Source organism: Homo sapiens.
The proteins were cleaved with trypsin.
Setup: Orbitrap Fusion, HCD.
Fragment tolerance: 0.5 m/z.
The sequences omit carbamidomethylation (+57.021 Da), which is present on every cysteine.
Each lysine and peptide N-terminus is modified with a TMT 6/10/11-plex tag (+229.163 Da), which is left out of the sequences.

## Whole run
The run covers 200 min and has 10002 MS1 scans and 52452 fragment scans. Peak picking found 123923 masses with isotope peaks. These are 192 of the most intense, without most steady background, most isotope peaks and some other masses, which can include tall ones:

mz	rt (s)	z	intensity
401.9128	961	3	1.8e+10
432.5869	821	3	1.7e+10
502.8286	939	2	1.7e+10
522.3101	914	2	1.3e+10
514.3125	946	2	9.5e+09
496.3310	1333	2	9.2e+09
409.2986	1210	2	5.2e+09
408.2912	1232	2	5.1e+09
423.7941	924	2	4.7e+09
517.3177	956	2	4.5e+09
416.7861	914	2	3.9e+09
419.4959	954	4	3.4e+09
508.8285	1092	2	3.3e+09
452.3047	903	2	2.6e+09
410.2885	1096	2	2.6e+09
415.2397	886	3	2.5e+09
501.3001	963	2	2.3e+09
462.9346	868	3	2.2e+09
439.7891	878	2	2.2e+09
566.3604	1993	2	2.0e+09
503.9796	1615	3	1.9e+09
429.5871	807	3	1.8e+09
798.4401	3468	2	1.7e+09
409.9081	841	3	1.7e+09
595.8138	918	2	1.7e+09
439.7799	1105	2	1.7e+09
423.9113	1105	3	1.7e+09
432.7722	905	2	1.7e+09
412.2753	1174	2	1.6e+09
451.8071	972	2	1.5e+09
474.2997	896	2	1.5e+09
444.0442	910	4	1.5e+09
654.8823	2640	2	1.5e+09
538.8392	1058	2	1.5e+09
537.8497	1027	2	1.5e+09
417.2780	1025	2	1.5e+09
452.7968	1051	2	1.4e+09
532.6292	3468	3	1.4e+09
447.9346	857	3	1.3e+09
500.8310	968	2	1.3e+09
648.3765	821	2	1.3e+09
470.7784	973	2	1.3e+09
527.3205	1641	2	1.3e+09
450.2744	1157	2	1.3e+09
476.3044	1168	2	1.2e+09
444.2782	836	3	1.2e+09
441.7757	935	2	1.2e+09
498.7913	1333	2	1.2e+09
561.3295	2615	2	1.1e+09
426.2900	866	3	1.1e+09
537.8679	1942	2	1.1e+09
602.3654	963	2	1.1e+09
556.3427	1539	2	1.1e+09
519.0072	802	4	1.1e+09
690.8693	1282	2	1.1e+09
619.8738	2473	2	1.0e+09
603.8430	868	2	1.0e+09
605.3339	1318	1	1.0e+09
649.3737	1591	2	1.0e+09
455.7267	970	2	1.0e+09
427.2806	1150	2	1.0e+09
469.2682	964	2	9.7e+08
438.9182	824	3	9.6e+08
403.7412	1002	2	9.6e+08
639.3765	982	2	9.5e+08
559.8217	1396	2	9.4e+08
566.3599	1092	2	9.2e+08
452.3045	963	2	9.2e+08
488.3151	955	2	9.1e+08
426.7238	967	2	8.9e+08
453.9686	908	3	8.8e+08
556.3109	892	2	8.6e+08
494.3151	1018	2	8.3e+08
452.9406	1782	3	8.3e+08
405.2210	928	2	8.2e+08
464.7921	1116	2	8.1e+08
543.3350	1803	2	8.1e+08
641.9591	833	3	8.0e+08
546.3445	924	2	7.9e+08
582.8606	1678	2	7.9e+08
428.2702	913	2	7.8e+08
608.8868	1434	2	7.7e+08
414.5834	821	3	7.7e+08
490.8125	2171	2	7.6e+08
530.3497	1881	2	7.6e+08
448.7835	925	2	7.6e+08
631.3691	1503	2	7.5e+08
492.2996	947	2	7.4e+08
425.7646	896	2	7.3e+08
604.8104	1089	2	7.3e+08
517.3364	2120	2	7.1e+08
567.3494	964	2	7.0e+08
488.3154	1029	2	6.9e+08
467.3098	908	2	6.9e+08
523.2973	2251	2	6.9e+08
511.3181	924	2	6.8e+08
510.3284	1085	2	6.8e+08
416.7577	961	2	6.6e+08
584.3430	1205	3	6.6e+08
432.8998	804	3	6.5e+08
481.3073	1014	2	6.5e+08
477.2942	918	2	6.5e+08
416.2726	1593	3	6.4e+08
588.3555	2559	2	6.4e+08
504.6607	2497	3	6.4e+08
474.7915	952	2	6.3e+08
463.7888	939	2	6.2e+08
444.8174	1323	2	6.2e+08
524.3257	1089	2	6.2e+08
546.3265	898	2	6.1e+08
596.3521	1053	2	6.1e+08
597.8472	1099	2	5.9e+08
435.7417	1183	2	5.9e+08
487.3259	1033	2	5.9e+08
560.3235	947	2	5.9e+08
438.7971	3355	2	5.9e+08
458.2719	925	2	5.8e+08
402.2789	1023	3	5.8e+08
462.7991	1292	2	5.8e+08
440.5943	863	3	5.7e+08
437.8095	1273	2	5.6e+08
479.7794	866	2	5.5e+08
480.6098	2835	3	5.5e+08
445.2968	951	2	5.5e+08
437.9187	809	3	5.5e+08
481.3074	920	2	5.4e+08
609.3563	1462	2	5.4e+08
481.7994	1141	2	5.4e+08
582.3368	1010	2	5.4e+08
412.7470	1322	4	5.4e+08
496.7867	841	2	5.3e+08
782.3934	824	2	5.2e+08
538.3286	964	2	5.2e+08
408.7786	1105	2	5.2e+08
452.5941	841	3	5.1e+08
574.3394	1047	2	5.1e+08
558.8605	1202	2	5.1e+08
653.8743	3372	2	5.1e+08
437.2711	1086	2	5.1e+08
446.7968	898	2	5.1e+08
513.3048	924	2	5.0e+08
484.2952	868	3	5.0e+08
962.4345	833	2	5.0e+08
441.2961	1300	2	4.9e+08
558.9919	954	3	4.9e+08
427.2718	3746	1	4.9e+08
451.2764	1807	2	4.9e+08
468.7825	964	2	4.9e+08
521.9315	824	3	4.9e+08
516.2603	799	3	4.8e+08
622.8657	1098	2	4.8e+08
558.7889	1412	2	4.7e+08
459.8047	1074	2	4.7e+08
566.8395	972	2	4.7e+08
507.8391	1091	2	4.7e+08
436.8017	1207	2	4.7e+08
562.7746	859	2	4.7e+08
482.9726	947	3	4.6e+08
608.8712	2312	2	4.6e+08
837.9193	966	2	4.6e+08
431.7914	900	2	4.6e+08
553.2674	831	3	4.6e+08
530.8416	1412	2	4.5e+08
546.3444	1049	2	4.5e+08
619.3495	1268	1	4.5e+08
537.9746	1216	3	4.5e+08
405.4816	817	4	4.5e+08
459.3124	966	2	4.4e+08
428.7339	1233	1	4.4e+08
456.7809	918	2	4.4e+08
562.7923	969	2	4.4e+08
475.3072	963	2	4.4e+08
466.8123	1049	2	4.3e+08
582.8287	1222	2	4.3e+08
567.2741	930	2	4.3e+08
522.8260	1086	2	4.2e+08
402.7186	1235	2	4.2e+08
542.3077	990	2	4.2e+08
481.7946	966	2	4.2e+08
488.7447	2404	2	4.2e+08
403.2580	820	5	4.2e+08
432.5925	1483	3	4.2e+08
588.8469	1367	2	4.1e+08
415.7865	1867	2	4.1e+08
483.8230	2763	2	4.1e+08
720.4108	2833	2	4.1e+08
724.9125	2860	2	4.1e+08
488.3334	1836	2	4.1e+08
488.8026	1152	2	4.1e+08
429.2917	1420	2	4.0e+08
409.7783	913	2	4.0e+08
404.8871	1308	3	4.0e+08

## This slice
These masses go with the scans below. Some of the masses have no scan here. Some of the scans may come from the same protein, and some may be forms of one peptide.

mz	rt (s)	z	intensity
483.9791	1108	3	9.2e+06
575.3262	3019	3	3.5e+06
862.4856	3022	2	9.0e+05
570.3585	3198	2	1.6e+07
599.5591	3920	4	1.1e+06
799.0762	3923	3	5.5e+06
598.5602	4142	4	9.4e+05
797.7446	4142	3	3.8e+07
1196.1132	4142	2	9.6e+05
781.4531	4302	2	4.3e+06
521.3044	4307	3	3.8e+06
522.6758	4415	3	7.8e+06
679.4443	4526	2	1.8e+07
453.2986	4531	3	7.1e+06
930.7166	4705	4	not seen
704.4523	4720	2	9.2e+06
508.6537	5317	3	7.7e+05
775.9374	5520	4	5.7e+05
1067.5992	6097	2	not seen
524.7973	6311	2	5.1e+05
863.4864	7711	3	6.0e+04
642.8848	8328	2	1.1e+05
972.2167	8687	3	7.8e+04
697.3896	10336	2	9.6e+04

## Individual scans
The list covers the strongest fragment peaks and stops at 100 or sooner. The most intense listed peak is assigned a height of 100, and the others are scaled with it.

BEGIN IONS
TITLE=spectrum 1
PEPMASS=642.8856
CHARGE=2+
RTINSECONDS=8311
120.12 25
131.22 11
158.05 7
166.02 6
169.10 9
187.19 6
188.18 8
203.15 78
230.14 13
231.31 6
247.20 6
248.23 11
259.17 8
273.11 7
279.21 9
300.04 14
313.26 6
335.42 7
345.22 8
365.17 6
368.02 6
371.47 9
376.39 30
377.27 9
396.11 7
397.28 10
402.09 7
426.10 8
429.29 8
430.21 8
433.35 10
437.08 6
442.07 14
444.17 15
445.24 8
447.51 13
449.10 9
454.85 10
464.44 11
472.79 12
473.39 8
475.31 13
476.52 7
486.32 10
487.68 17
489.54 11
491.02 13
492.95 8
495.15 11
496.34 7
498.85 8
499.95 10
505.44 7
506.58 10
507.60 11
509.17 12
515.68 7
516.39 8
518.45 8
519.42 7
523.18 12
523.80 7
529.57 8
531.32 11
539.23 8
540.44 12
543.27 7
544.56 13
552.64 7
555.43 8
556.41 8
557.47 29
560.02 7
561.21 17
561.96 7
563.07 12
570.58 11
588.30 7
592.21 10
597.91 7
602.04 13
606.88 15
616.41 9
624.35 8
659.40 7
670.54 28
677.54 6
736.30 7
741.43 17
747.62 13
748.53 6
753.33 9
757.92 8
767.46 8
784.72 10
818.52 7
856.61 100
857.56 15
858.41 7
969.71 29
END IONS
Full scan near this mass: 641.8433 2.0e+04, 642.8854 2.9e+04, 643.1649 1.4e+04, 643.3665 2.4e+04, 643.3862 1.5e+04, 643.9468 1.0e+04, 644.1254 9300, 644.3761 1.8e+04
Top candidate: DVILADLLPS (prob. 99%)
From: Dehydrogenase/reductase SDR family member 7B (DHRS7B, Q6IAN0)
Fragment assignments: y2+ 203.15, b1+ 345.22, y4+ 429.29, b3+ 557.47, b4+ 670.54, b6+ 856.61, b6+ isotope 857.56, b7+ 969.71

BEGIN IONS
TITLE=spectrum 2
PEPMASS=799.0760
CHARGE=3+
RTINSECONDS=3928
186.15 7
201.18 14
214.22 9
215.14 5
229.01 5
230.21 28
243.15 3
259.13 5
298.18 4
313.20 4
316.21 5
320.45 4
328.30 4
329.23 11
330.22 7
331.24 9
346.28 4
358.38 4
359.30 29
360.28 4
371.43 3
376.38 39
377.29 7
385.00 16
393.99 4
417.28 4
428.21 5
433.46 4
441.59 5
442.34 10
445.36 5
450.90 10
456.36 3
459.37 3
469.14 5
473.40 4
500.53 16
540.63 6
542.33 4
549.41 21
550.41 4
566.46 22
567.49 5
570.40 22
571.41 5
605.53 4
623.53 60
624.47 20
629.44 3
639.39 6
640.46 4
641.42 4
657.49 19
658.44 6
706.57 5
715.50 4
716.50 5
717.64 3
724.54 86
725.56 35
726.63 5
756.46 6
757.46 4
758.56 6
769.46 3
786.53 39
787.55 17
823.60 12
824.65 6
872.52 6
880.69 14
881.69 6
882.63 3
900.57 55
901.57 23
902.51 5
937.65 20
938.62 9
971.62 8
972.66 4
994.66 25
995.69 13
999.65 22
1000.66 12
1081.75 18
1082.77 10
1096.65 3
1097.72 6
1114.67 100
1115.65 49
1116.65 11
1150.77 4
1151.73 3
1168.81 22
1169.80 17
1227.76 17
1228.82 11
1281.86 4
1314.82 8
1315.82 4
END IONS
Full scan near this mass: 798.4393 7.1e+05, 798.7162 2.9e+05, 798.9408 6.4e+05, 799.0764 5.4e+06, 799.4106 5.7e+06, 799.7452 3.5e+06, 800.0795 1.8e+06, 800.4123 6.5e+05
Top candidate: EPNSENVDISSGGGVTGW[+3.9949]K (prob. 90%)
From: Ras-related protein Rab-10 (RAB10, P61026)
Fragment assignments: y1-H2O+ 358.38, b1+ 359.30, b1+ isotope 360.28, y1+ 376.38, y1+ isotope 377.29, b6++ 450.90, b2+ 456.36, b7++ 500.53, y2-NH3+ 549.41, y2-NH3+ isotope 550.41, y2+ 566.46, y2+ isotope 567.49, b3+ 570.40, b3+ isotope 571.41, y3+ 623.53, y3+ isotope 624.47, b4+ 657.49, b4+ isotope 658.44, y4-H2O+ 706.57, y4+ 724.54, y4+ isotope 725.56, b5-NH3+ 769.46, b5+ 786.53, b5+ isotope 787.55, y5+ 823.60, y5+ isotope 824.65, y6+ 880.69, y6+ isotope 881.69, b6+ 900.57, b6+ isotope 901.57, y7+ 937.65, y7+ isotope 938.62, y8+ 994.66, y8+ isotope 995.69, b7+ 999.65, b7+ isotope 1000.66, y9+ 1081.75, y9+ isotope 1082.77, b8-H2O+ 1096.65, b8+ 1114.67, b8+ isotope 1115.65, y10-H2O+ 1150.77, y10+ 1168.81, y10+ isotope 1169.80, b9+ 1227.76, b9+ isotope 1228.82, y11+ 1281.86, b10+ 1314.82, b10+ isotope 1315.82

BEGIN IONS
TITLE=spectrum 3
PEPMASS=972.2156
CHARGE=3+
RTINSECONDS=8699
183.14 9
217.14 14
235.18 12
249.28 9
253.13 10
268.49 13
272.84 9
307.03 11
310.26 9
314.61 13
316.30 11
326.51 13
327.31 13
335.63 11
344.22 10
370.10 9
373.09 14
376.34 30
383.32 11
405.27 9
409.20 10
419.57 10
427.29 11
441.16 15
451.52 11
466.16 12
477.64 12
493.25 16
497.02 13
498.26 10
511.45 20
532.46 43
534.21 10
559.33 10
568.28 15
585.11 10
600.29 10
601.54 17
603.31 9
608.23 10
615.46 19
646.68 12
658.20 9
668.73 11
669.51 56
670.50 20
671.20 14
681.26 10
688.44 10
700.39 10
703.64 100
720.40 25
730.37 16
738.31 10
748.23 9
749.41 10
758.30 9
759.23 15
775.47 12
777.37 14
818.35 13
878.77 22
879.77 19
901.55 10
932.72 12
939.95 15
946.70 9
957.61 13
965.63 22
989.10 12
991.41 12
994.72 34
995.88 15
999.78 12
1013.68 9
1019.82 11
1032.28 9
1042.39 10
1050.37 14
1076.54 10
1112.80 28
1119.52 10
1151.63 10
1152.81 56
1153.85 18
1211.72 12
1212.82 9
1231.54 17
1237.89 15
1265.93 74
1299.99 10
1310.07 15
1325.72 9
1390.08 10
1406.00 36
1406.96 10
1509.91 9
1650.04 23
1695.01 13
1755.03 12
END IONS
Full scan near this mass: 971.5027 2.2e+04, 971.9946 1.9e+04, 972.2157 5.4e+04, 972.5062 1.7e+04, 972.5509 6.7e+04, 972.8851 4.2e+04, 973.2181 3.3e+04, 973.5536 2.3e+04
Top candidate: LPQTPLDTGIPFPPVFSTSSAGVK (prob. 99%)
From: Lysine-specific demethylase 3B (KDM3B, Q7LBC6)
Fragment assignments: y1+ 376.34, y3+ 532.46, b4+ 669.51, b4+ isotope 670.50, y12++ 703.64, y13++ or y6+ 777.37, y7+ 878.77, y8+ 965.63, b7+ 994.72, b7+ isotope 995.88, y9+ 1112.80, b9+ 1152.81, b9+ isotope 1153.85, y10+ 1211.72, y10+ isotope 1212.82, b10+ 1265.93, y12+ 1406.00, y12+ isotope 1406.96, b12+ 1509.91, y14+ 1650.04

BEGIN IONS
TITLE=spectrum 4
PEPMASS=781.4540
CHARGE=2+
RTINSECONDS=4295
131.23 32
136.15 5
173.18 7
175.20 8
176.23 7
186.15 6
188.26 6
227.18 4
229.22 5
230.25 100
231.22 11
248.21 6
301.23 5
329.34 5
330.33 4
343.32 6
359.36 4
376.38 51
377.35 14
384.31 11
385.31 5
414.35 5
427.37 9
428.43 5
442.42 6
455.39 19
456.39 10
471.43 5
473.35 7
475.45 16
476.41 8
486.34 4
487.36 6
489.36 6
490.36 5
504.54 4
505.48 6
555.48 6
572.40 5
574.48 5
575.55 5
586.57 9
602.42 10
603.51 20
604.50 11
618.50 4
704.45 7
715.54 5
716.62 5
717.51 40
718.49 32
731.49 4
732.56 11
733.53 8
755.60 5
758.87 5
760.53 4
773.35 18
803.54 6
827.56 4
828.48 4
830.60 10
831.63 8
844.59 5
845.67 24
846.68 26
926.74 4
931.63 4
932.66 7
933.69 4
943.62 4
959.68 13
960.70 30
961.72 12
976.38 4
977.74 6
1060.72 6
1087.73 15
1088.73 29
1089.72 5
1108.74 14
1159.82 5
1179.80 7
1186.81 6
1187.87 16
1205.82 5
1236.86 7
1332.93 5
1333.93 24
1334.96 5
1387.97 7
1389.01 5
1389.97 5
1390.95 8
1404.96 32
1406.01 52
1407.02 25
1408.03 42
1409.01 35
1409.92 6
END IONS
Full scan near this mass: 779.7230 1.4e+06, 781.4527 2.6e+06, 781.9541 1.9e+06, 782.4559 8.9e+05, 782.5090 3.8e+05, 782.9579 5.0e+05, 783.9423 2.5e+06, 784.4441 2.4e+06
Top candidate: PGAFDLEQVK (prob. 99%)
From: DNA-directed RNA polymerase, mitochondrial (POLRMT, O00411)
Fragment assignments: y1-NH3+ 359.36, y1+ 376.38, y1+ isotope 377.35, b2+ 384.31, a3+ 427.37, b3+ 455.39, y2+ 475.45, a4+ 574.48, y3-NH3+ 586.57, b4+ 602.42, y3+ 603.51, y9++ 618.50, y4-NH3+ 715.54, b5+ 717.51, y4+ 732.56, prec-NH3++ 773.35, y5-H2O+ 827.56, b6+ 830.60, y5+ 845.67, a7+ 931.63, y6-NH3+ 943.62, b7+ 959.68, y6+ 960.70, y6+ isotope 961.72, b8+ 1087.73, b9+ 1186.81

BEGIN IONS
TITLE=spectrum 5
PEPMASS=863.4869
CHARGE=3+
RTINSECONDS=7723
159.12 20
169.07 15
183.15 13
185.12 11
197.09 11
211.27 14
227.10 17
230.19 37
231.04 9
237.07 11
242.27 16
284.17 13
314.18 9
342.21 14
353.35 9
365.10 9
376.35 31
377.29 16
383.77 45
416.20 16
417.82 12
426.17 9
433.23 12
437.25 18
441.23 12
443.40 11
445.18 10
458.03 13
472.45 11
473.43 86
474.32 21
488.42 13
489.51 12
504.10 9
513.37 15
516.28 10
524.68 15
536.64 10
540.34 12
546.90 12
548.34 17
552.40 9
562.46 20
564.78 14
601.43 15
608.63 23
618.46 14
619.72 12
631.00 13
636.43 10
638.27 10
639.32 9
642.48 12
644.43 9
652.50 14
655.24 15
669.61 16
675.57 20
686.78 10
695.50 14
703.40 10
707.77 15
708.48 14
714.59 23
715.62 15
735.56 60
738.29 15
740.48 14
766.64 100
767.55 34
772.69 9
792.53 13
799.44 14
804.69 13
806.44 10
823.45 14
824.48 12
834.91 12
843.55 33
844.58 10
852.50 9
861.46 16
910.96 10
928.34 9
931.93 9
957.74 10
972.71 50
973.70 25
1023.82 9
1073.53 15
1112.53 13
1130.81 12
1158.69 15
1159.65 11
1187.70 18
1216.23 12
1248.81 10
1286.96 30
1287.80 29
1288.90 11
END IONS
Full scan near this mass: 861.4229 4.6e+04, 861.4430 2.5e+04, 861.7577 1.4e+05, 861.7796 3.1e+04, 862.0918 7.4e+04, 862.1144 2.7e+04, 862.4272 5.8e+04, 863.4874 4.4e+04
Top candidate: EELIEEWQPEPLVPPVPK selected as M+1 (prob. 99%)
From: Serine palmitoyltransferase 1 (SPTLC1, O15269)
Fragment assignments: y1+ 376.35, y5++ 383.77, y2+ 473.43, y2+ isotope 474.32, b2+ 488.42, b3+ 601.43, y4+ 669.61, b4+ 714.59, y5+ 766.64, y5+ isotope 767.55, b5+ 843.55, b5+ isotope 844.58, b6+ 972.71, b6+ isotope 973.70, b7+ 1158.69, b7+ isotope 1159.65

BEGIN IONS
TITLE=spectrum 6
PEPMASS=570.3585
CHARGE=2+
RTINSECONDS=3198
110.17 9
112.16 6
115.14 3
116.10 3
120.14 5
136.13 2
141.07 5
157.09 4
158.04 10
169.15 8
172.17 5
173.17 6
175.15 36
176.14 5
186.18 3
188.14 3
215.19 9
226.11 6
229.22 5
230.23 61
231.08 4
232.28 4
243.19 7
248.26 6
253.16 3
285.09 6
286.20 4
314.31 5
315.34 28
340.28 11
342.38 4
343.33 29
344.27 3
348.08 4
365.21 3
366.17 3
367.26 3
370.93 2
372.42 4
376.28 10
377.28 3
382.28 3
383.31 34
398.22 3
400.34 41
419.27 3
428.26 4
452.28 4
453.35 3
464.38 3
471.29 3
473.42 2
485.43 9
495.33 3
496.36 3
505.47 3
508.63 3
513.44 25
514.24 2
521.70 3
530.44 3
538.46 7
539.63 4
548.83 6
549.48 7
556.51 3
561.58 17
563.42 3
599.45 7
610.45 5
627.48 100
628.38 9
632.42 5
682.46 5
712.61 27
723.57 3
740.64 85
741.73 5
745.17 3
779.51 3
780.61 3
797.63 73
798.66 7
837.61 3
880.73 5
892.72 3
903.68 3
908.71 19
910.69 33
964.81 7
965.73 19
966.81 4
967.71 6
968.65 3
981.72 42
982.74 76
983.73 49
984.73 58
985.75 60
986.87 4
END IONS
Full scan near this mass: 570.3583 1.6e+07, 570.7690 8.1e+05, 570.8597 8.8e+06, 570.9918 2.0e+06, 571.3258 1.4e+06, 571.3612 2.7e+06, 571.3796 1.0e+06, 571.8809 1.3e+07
Top candidate: LGLNLPAGR (prob. 50%); IGLNLPAGR (prob. 50%)
From: Transcription factor AP-2-delta (TFAP2D, Q7Z6R9) (or a close relative)
Fragment assignments, assuming the first: y1+ 175.15, y2-NH3+ 215.19, y2+ 232.28, a1+ 315.34, b1+ 343.33, a2+ 372.42, y4+ or b2+ 400.34, a3+ 485.43, y5+ or b3+ 513.44, prec-H2O++ 561.58, y6+ 627.48, y6+ isotope 628.38, a5+ 712.61, y7+ or b5+ 740.64, y8+ 797.63, y8+ isotope 798.66, b6+ 837.61, b7+ 908.71, b8+ 965.73, b8+ isotope 966.81

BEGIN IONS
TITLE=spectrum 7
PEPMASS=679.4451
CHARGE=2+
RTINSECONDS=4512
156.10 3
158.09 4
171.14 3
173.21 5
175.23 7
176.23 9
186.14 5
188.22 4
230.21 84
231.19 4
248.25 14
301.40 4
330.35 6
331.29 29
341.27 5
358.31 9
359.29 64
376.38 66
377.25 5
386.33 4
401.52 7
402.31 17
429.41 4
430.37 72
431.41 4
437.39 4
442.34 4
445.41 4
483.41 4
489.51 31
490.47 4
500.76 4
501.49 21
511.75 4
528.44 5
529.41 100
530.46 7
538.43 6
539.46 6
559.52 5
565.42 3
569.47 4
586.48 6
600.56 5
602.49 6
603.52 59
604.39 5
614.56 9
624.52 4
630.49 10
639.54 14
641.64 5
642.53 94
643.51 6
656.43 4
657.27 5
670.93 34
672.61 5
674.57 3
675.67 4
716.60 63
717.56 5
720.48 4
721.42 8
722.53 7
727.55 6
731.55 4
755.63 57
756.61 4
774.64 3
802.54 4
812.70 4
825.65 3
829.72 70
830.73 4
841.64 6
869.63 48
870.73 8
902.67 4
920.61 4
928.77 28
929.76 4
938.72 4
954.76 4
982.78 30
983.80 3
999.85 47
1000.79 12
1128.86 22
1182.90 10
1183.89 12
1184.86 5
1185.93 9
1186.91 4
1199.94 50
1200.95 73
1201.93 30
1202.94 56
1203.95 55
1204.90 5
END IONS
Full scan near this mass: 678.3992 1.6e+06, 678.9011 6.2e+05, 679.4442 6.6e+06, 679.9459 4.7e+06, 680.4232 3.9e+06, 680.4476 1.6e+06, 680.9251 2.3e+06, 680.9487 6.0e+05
Top candidate: EAVLLNLK (prob. 99%)
From: Large ribosomal subunit protein mL44 (MRPL44, Q9H9J2)
Fragment assignments: a1+ 331.29, y1-H2O+ 358.31, b1+ 359.29, y1+ 376.38, y1+ isotope 377.25, a2+ 402.31, b2+ 430.37, b2+ isotope 431.41, y2+ 489.51, y2+ isotope 490.47, a3+ 501.49, b3+ 529.41, b3+ isotope 530.46, y3-NH3+ 586.48, y3+ 603.52, y3+ isotope 604.39, a4+ 614.56, b4-H2O+ 624.52, b4+ 642.53, b4+ isotope 643.51, prec-H2O++ 670.93, y4+ 716.60, y4+ isotope 717.56, b5+ 755.63, b5+ isotope 756.61, y5-NH3+ 812.70, y5+ 829.72, y5+ isotope 830.73, a6+ 841.64, b6+ 869.63, b6+ isotope 870.73, y6+ 928.77, y6+ isotope 929.76, a7+ 954.76, b7+ 982.78, b7+ isotope 983.80, y7+ 999.85, y7+ isotope 1000.79

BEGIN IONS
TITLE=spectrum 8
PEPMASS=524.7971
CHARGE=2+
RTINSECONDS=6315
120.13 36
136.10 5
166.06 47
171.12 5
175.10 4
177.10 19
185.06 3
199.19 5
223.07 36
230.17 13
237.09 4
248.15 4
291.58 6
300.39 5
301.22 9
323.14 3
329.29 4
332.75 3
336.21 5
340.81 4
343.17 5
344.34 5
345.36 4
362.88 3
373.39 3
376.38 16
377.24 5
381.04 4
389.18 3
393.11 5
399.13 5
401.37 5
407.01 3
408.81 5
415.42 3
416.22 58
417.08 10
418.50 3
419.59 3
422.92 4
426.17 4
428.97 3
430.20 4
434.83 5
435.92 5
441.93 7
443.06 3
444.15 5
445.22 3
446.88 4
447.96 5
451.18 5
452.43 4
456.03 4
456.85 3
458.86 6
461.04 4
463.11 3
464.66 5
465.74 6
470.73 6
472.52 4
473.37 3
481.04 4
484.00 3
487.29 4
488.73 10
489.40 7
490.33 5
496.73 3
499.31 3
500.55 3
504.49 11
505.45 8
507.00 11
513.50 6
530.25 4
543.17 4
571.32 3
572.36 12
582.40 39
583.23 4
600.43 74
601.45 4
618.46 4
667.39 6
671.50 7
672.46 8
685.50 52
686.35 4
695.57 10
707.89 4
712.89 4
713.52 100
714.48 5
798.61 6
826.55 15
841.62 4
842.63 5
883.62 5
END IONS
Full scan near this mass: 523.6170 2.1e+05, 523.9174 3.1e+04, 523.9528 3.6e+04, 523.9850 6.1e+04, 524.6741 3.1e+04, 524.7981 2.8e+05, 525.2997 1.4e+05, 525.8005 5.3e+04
Top candidate: ADPSLLGF (prob. 99%)
From: GRB10-interacting GYF protein 2 (GIGYF2, Q6Y7W6)
Fragment assignments: imm(F) 120.13, y1+ 166.06, y2+ 223.07, b1+ 301.22, y3+ 336.21, b2+ 416.22, b2+ isotope 417.08, a4+ 572.36, b4-H2O+ 582.40, b4-H2O+ isotope 583.23, b4+ 600.43, b4+ isotope 601.45, b5+ 713.52, b5+ isotope 714.48, b6+ 826.55

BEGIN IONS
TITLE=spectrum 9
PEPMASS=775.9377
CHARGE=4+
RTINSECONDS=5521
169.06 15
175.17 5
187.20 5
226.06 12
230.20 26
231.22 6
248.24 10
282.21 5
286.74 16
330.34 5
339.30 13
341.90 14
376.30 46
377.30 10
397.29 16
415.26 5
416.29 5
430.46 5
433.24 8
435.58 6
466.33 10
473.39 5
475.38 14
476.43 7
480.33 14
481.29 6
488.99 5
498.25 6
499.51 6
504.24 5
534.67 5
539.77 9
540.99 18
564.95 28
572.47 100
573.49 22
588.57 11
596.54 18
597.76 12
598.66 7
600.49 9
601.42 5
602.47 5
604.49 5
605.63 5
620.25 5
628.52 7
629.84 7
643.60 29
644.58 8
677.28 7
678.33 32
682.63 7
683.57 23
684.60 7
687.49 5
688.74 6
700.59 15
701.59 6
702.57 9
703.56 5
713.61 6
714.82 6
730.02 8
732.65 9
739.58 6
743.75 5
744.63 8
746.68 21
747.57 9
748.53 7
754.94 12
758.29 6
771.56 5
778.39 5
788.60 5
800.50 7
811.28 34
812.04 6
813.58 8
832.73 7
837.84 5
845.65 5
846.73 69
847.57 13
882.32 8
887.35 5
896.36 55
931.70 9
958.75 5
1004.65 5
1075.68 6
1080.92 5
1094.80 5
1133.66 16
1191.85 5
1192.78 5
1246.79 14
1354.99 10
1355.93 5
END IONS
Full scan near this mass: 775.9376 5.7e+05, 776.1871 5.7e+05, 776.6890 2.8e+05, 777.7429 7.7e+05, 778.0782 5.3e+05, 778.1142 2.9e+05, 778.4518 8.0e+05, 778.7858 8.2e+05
Top candidate: KDNDFIYHEAVPALDTLQPVK (prob. 99%)
From: Tyrosine-protein phosphatase non-receptor type 23 (PTPN23, Q9H3S7)
Fragment assignments: y3++ 286.74, y1+ 376.30, y1+ isotope 377.30, b4++ 466.33, y2+ 475.38, b5++ 539.77, b10+++ 564.95, y3+ 572.47, y3+ isotope 573.49, b6++ 596.54, b7++ 678.33, y4-NH3+ 683.57, y4-NH3+ isotope 684.60, y4+ 700.59, y4+ isotope 701.59, b2+ 702.57, b2+ isotope 703.56, b15+++ 730.02, b8++ 746.68, a3+ 788.60, b9++ 811.28, y5+ 813.58, b10++ 846.73, b11++ 896.36, b4+ 931.70

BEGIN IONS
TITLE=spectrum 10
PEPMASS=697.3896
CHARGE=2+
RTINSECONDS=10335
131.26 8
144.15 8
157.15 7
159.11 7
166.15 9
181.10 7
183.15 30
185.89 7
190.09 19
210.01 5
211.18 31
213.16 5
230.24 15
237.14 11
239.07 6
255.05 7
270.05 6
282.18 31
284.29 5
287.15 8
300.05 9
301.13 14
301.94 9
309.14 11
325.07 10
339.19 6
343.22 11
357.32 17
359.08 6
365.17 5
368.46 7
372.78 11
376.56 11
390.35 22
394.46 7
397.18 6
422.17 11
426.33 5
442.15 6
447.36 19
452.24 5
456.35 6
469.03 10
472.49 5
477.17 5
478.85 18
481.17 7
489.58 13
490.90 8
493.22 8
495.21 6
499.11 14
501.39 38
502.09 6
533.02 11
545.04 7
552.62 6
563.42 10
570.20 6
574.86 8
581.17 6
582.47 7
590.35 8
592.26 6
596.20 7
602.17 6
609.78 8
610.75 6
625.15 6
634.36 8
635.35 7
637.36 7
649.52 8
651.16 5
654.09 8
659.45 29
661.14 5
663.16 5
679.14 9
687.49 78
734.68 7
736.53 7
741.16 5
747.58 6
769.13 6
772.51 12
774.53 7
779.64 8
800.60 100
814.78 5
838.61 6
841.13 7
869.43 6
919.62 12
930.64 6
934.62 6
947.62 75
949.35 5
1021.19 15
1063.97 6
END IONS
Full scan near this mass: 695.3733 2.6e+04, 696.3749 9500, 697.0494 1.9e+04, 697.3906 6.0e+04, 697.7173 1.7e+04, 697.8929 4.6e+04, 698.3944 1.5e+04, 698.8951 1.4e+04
Top candidate: AAEWLFPLAF (prob. 99%)
From: NAD(+) hydrolase SARM1 (SARM1, Q6SZW1)
Fragment assignments: imm(W) 159.11, y1+ 166.15, y2+ 237.14, y4+ 447.36, b3+ 501.39, a4+ 659.45, b4+ 687.49, a5+ 772.51, b5+ 800.60, a6+ 919.62, b6+ 947.62

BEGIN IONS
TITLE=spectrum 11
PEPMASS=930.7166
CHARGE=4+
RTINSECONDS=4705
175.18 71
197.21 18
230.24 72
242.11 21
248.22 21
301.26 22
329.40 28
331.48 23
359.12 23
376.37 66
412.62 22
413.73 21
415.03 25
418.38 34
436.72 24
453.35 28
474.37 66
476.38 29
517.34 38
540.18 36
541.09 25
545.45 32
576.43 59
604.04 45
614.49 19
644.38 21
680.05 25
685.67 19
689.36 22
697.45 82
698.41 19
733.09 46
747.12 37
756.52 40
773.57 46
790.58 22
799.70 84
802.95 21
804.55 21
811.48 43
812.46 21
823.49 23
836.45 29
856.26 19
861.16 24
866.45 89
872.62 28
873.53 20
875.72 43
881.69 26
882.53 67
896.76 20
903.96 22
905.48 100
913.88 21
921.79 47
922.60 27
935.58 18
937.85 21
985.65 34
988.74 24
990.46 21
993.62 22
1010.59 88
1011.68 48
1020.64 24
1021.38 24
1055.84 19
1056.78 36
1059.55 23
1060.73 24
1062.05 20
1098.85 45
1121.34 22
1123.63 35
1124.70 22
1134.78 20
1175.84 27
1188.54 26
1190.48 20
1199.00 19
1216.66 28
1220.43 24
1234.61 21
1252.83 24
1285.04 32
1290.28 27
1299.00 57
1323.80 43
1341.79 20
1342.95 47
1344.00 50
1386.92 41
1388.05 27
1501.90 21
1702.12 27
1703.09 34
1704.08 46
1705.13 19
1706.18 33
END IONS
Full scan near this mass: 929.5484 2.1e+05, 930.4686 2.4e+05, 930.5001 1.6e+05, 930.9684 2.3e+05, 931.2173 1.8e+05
Top candidate: VFPVRPGSGRPEGGADSSGVGAEAELQANPFYDR selected as M+1 (prob. 99%)
From: ATP synthase mitochondrial F1 complex assembly factor 1 (ATPAF1, Q5TC12)
Fragment assignments: y1+ 175.18, b1+ 329.40, b5++ 415.03, y3+ 453.35, b2+ 476.38, a3+ 545.45, y5+ 697.45, y5+ isotope 698.41, b21+++ 733.09, b22+++ 756.52, b23+++ 799.70, y6+ 811.48, y6+ isotope 812.46, b24+++ 823.49, b25+++ 866.45, y7+ 882.53, y8+ 1010.59, y8+ isotope 1011.68, b19++ 1020.64, b21++ 1098.85, y9+ 1123.63, y9+ isotope 1124.70, b23++ 1199.00, b24++ or y10-H2O+ 1234.61, y10+ 1252.83, b25++ 1299.00, y11+ 1323.80

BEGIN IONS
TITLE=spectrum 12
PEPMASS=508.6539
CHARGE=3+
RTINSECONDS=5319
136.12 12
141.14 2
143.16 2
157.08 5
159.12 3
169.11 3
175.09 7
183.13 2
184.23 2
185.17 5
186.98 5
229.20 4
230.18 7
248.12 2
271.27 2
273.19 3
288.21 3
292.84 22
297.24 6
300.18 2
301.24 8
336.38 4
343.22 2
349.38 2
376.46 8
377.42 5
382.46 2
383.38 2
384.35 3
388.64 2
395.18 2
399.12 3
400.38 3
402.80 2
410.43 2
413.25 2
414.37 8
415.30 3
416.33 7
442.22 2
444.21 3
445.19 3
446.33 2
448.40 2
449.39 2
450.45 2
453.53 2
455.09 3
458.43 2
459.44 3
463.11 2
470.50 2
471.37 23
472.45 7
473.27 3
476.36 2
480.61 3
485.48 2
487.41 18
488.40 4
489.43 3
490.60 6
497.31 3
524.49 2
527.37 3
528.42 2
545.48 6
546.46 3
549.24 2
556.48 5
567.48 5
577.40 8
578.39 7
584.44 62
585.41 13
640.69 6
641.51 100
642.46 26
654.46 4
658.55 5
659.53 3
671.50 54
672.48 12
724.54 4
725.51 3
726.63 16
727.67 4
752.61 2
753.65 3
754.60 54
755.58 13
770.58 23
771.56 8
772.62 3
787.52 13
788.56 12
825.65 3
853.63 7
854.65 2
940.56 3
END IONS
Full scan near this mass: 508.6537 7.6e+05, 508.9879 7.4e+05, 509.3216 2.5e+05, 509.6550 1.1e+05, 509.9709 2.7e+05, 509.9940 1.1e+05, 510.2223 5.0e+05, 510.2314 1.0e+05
Top candidate: ALGLGLVSPAQLR (prob. 99%)
From: ATP synthase mitochondrial F1 complex assembly factor 1 (ATPAF1, Q5TC12)
Fragment assignments: y2+ 288.21, y5++ or b4++ 292.84, b1+ 301.24, b2+ 414.37, b2+ isotope 415.30, y3+ 416.33, b3+ 471.37, b3+ isotope 472.45, y4+ 487.41, y4+ isotope 488.40, y5+ or b4+ 584.44, b5+ 641.51, b5+ isotope 642.46, y6+ 671.50, y6+ isotope 672.48, a6+ 726.63, b6+ 754.60, b6+ isotope 755.58, y7+ 770.58, y7+ isotope 771.56, b7+ 853.63, b7+ isotope 854.65

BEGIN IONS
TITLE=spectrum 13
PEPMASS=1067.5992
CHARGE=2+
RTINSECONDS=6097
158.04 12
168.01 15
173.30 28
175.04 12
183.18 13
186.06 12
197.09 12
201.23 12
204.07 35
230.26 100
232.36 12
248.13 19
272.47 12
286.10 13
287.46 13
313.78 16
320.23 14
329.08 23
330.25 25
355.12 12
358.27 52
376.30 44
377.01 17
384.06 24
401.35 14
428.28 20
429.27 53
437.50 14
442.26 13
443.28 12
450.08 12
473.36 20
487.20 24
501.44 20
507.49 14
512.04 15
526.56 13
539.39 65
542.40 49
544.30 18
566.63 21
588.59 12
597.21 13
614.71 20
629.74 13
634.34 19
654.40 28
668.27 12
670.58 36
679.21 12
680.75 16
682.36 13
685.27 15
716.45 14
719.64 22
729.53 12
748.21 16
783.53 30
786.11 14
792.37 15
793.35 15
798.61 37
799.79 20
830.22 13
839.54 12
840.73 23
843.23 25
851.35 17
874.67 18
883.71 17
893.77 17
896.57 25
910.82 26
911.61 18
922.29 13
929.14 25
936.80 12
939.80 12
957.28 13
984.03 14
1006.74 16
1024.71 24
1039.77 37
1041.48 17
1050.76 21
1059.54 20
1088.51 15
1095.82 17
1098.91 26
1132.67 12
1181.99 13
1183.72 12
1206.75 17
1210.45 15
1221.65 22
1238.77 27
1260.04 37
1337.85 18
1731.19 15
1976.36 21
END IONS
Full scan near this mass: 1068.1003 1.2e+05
Top candidate: QALQQLQAQLEDYK (prob. 99%)
From: Cingulin (CGN, Q9P2M7)
Fragment assignments: a1+ 330.25, b1+ 358.27, y1+ 376.30, a2+ 401.35, b2+ 429.27, y2+ 539.39, b3+ 542.40, y3+ 654.40, b4+ 670.58, y4+ 783.53, b5+ 798.61, b5+ isotope 799.79, y5+ 896.57, b6+ 911.61, y6+ 1024.71, b7+ 1039.77, b9-NH3+ 1221.65, b9+ 1238.77

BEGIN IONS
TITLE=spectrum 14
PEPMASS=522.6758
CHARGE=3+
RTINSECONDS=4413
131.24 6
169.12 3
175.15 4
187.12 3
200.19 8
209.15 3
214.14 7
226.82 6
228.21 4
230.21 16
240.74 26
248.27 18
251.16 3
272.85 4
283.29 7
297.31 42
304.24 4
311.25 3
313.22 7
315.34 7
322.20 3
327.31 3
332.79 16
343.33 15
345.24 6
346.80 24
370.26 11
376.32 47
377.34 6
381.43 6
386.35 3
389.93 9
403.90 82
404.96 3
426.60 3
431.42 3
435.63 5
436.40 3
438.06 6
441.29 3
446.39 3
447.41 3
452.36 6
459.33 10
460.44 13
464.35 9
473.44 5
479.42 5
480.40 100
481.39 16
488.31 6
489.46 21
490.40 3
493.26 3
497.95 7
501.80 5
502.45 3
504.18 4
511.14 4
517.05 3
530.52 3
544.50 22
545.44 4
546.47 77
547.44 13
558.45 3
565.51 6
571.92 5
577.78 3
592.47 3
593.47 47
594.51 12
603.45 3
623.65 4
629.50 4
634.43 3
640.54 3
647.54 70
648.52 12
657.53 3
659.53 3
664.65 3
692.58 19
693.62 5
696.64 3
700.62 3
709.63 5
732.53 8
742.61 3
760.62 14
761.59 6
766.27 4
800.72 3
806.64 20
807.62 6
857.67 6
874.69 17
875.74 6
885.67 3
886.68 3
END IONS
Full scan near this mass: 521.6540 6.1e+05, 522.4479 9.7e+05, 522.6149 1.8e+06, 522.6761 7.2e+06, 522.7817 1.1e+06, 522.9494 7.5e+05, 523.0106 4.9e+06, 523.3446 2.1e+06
Top candidate: IHLVNLTGLK (prob. 99%)
From: DNA-directed RNA polymerase, mitochondrial (POLRMT, O00411)
Fragment assignments: b2++ 240.74, b3++ 297.31, b1+ 343.33, b4++ 346.80, y1+ 376.32, y1+ isotope 377.34, b5++ 403.90, a2+ 452.36, b6++ 460.44, b2+ 480.40, b2+ isotope 481.39, y2+ 489.46, y2+ isotope 490.40, y3+ 546.47, y3+ isotope 547.44, a3+ 565.51, b3+ 593.47, b3+ isotope 594.51, y4-H2O+ 629.50, y4+ 647.54, y4+ isotope 648.52, b4+ 692.58, b4+ isotope 693.62, y5+ 760.62, y5+ isotope 761.59, b5+ 806.64, b5+ isotope 807.62, y6+ 874.69, y6+ isotope 875.74

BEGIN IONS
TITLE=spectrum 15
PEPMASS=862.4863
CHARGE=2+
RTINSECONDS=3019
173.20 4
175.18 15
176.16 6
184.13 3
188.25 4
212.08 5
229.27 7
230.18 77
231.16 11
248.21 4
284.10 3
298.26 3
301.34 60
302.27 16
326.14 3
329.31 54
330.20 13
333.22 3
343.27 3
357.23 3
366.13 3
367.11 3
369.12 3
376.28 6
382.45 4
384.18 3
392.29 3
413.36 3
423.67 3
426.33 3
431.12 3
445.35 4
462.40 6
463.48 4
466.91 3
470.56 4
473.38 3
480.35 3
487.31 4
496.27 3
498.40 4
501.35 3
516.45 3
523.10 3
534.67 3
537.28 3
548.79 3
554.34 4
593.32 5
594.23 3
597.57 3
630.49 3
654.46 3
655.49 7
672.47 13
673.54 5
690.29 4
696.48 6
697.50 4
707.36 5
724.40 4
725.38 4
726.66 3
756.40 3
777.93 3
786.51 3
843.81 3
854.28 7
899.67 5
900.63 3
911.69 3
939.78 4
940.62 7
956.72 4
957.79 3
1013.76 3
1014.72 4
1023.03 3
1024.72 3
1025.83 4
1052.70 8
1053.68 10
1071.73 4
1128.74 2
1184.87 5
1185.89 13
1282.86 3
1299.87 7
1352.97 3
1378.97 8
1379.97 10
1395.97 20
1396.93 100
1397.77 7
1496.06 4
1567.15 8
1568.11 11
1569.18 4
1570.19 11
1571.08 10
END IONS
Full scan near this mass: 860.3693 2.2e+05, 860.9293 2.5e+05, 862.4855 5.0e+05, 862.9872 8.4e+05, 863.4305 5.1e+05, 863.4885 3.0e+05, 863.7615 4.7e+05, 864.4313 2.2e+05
Top candidate: VPNGGGGGGGLPISTVR (prob. 99%)
From: Cyclin-dependent kinase 4 (CDK4, P11802)
Fragment assignments: y1+ 175.18, a1+ 301.34, b1+ 329.31, b2+ 426.33, y4-NH3+ 445.35, y4+ 462.40, y6-NH3+ 655.49, y6+ 672.47, y6+ isotope 673.54, y9+ 899.67, y9+ isotope 900.63, b11+ 1052.70, y12-NH3+ 1053.68, y16+ 1395.97

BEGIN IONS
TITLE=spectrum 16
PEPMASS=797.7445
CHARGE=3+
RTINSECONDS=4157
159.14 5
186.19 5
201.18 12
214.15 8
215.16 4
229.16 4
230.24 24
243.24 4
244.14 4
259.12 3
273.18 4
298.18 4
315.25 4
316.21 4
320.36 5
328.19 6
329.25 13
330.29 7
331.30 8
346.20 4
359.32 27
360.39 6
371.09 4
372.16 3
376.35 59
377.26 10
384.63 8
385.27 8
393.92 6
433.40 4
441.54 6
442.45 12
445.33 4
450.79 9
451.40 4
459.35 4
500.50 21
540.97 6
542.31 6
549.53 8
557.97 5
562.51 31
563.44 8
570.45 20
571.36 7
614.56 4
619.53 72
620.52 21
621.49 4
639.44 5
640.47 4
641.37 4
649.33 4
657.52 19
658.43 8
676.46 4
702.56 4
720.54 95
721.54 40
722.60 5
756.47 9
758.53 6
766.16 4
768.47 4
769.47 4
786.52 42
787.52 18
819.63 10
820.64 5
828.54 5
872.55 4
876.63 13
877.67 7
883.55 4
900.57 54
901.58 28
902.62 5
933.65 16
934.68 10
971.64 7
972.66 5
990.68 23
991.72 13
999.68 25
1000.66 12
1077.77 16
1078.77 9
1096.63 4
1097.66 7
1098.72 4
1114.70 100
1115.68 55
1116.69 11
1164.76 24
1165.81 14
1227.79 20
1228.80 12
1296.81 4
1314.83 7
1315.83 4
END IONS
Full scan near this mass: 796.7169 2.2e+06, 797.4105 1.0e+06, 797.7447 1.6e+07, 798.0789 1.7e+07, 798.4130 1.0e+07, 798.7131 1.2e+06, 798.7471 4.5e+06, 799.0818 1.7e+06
Against scan 2, the neutral mass is about 3.99 Da lighter. Shared peaks include scan 2's b5+, b6+, b7+, b7++, b8+, b9+, b10+ and y1+. Shifted by that mass: scan 2's y2+ to 562.51, y3+ to 619.53, y4+ to 720.54, y5+ to 819.63, y6+ to 876.63.
Top candidate: EPNSENVDISSGGGVTGWK (prob. 99%)
From: Ras-related protein Rab-10 (RAB10, P61026)
Fragment assignments: imm(W) 159.14, a1+ 331.30, b1+ 359.32, b1+ isotope 360.39, y1+ 376.35, y1+ isotope 377.26, b7++ 500.50, y2+ 562.51, y2+ isotope 563.44, b3+ 570.45, b3+ isotope 571.36, b9++ 614.56, y3+ 619.53, y3+ isotope 620.52, b4+ 657.52, b4+ isotope 658.43, y4-H2O+ 702.56, y4+ 720.54, y4+ isotope 721.54, b5-H2O+ 768.47, b5-NH3+ 769.47, b5+ 786.52, b5+ isotope 787.52, y5+ 819.63, y5+ isotope 820.64, a6+ 872.55, y6+ 876.63, y6+ isotope 877.67, b6-NH3+ 883.55, b6+ 900.57, b6+ isotope 901.58, y7+ 933.65, y7+ isotope 934.68, a7+ 971.64, y8+ 990.68, y8+ isotope 991.72, b7+ 999.68, b7+ isotope 1000.66, y9+ 1077.77, y9+ isotope 1078.77, b8-H2O+ 1096.63, b8-NH3+ 1097.66, b8-NH3+ isotope 1098.72, b8+ 1114.70, b8+ isotope 1115.68, y10+ 1164.76, y10+ isotope 1165.81, b9+ 1227.79, b9+ isotope 1228.80, b10-H2O+ 1296.81, b10+ 1314.83, b10+ isotope 1315.83

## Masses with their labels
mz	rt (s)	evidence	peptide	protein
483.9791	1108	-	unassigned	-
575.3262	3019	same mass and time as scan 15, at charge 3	VPNGGGGGGGLPISTVR	CDK4
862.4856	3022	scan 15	VPNGGGGGGGLPISTVR	CDK4
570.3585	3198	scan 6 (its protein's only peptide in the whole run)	LGLNLPAGR (I or L uncertain)	TFAP2D (or a close relative) (rests on one peptide)
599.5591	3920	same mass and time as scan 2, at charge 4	EPNSENVDISSGGGVTGW[+3.9949]K	RAB10
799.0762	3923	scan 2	EPNSENVDISSGGGVTGW[+3.9949]K	RAB10
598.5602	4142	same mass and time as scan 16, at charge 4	EPNSENVDISSGGGVTGWK	RAB10
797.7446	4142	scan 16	EPNSENVDISSGGGVTGWK	RAB10
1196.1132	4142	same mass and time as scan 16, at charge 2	EPNSENVDISSGGGVTGWK	RAB10
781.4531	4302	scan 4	PGAFDLEQVK	POLRMT
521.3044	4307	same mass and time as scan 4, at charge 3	PGAFDLEQVK	POLRMT
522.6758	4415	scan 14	IHLVNLTGLK	POLRMT
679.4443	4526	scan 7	EAVLLNLK	MRPL44
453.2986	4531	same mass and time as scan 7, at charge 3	EAVLLNLK	MRPL44
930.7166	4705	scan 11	VFPVRPGSGRPEGGADSSGVGAEAELQANPFYDR selected as M+1	ATPAF1
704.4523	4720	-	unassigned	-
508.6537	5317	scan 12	ALGLGLVSPAQLR	ATPAF1
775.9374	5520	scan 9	KDNDFIYHEAVPALDTLQPVK	PTPN23
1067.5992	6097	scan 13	QALQQLQAQLEDYK	CGN
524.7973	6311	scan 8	ADPSLLGF	GIGYF2
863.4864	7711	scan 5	EELIEEWQPEPLVPPVPK selected as M+1	SPTLC1
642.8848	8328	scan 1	DVILADLLPS	DHRS7B
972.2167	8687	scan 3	LPQTPLDTGIPFPPVFSTSSAGVK	KDM3B
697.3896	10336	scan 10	AAEWLFPLAF	SARM1

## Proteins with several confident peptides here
- Scans 4 and 14: 2 peptides of DNA-directed RNA polymerase, mitochondrial (POLRMT, O00411). These scans cover residues 843-852 and 1214-1223 of its 1230 residues.
- Scans 11 and 12: 2 peptides of ATP synthase mitochondrial F1 complex assembly factor 1 (ATPAF1, Q5TC12). These scans cover residues 33-79 of its 328 residues.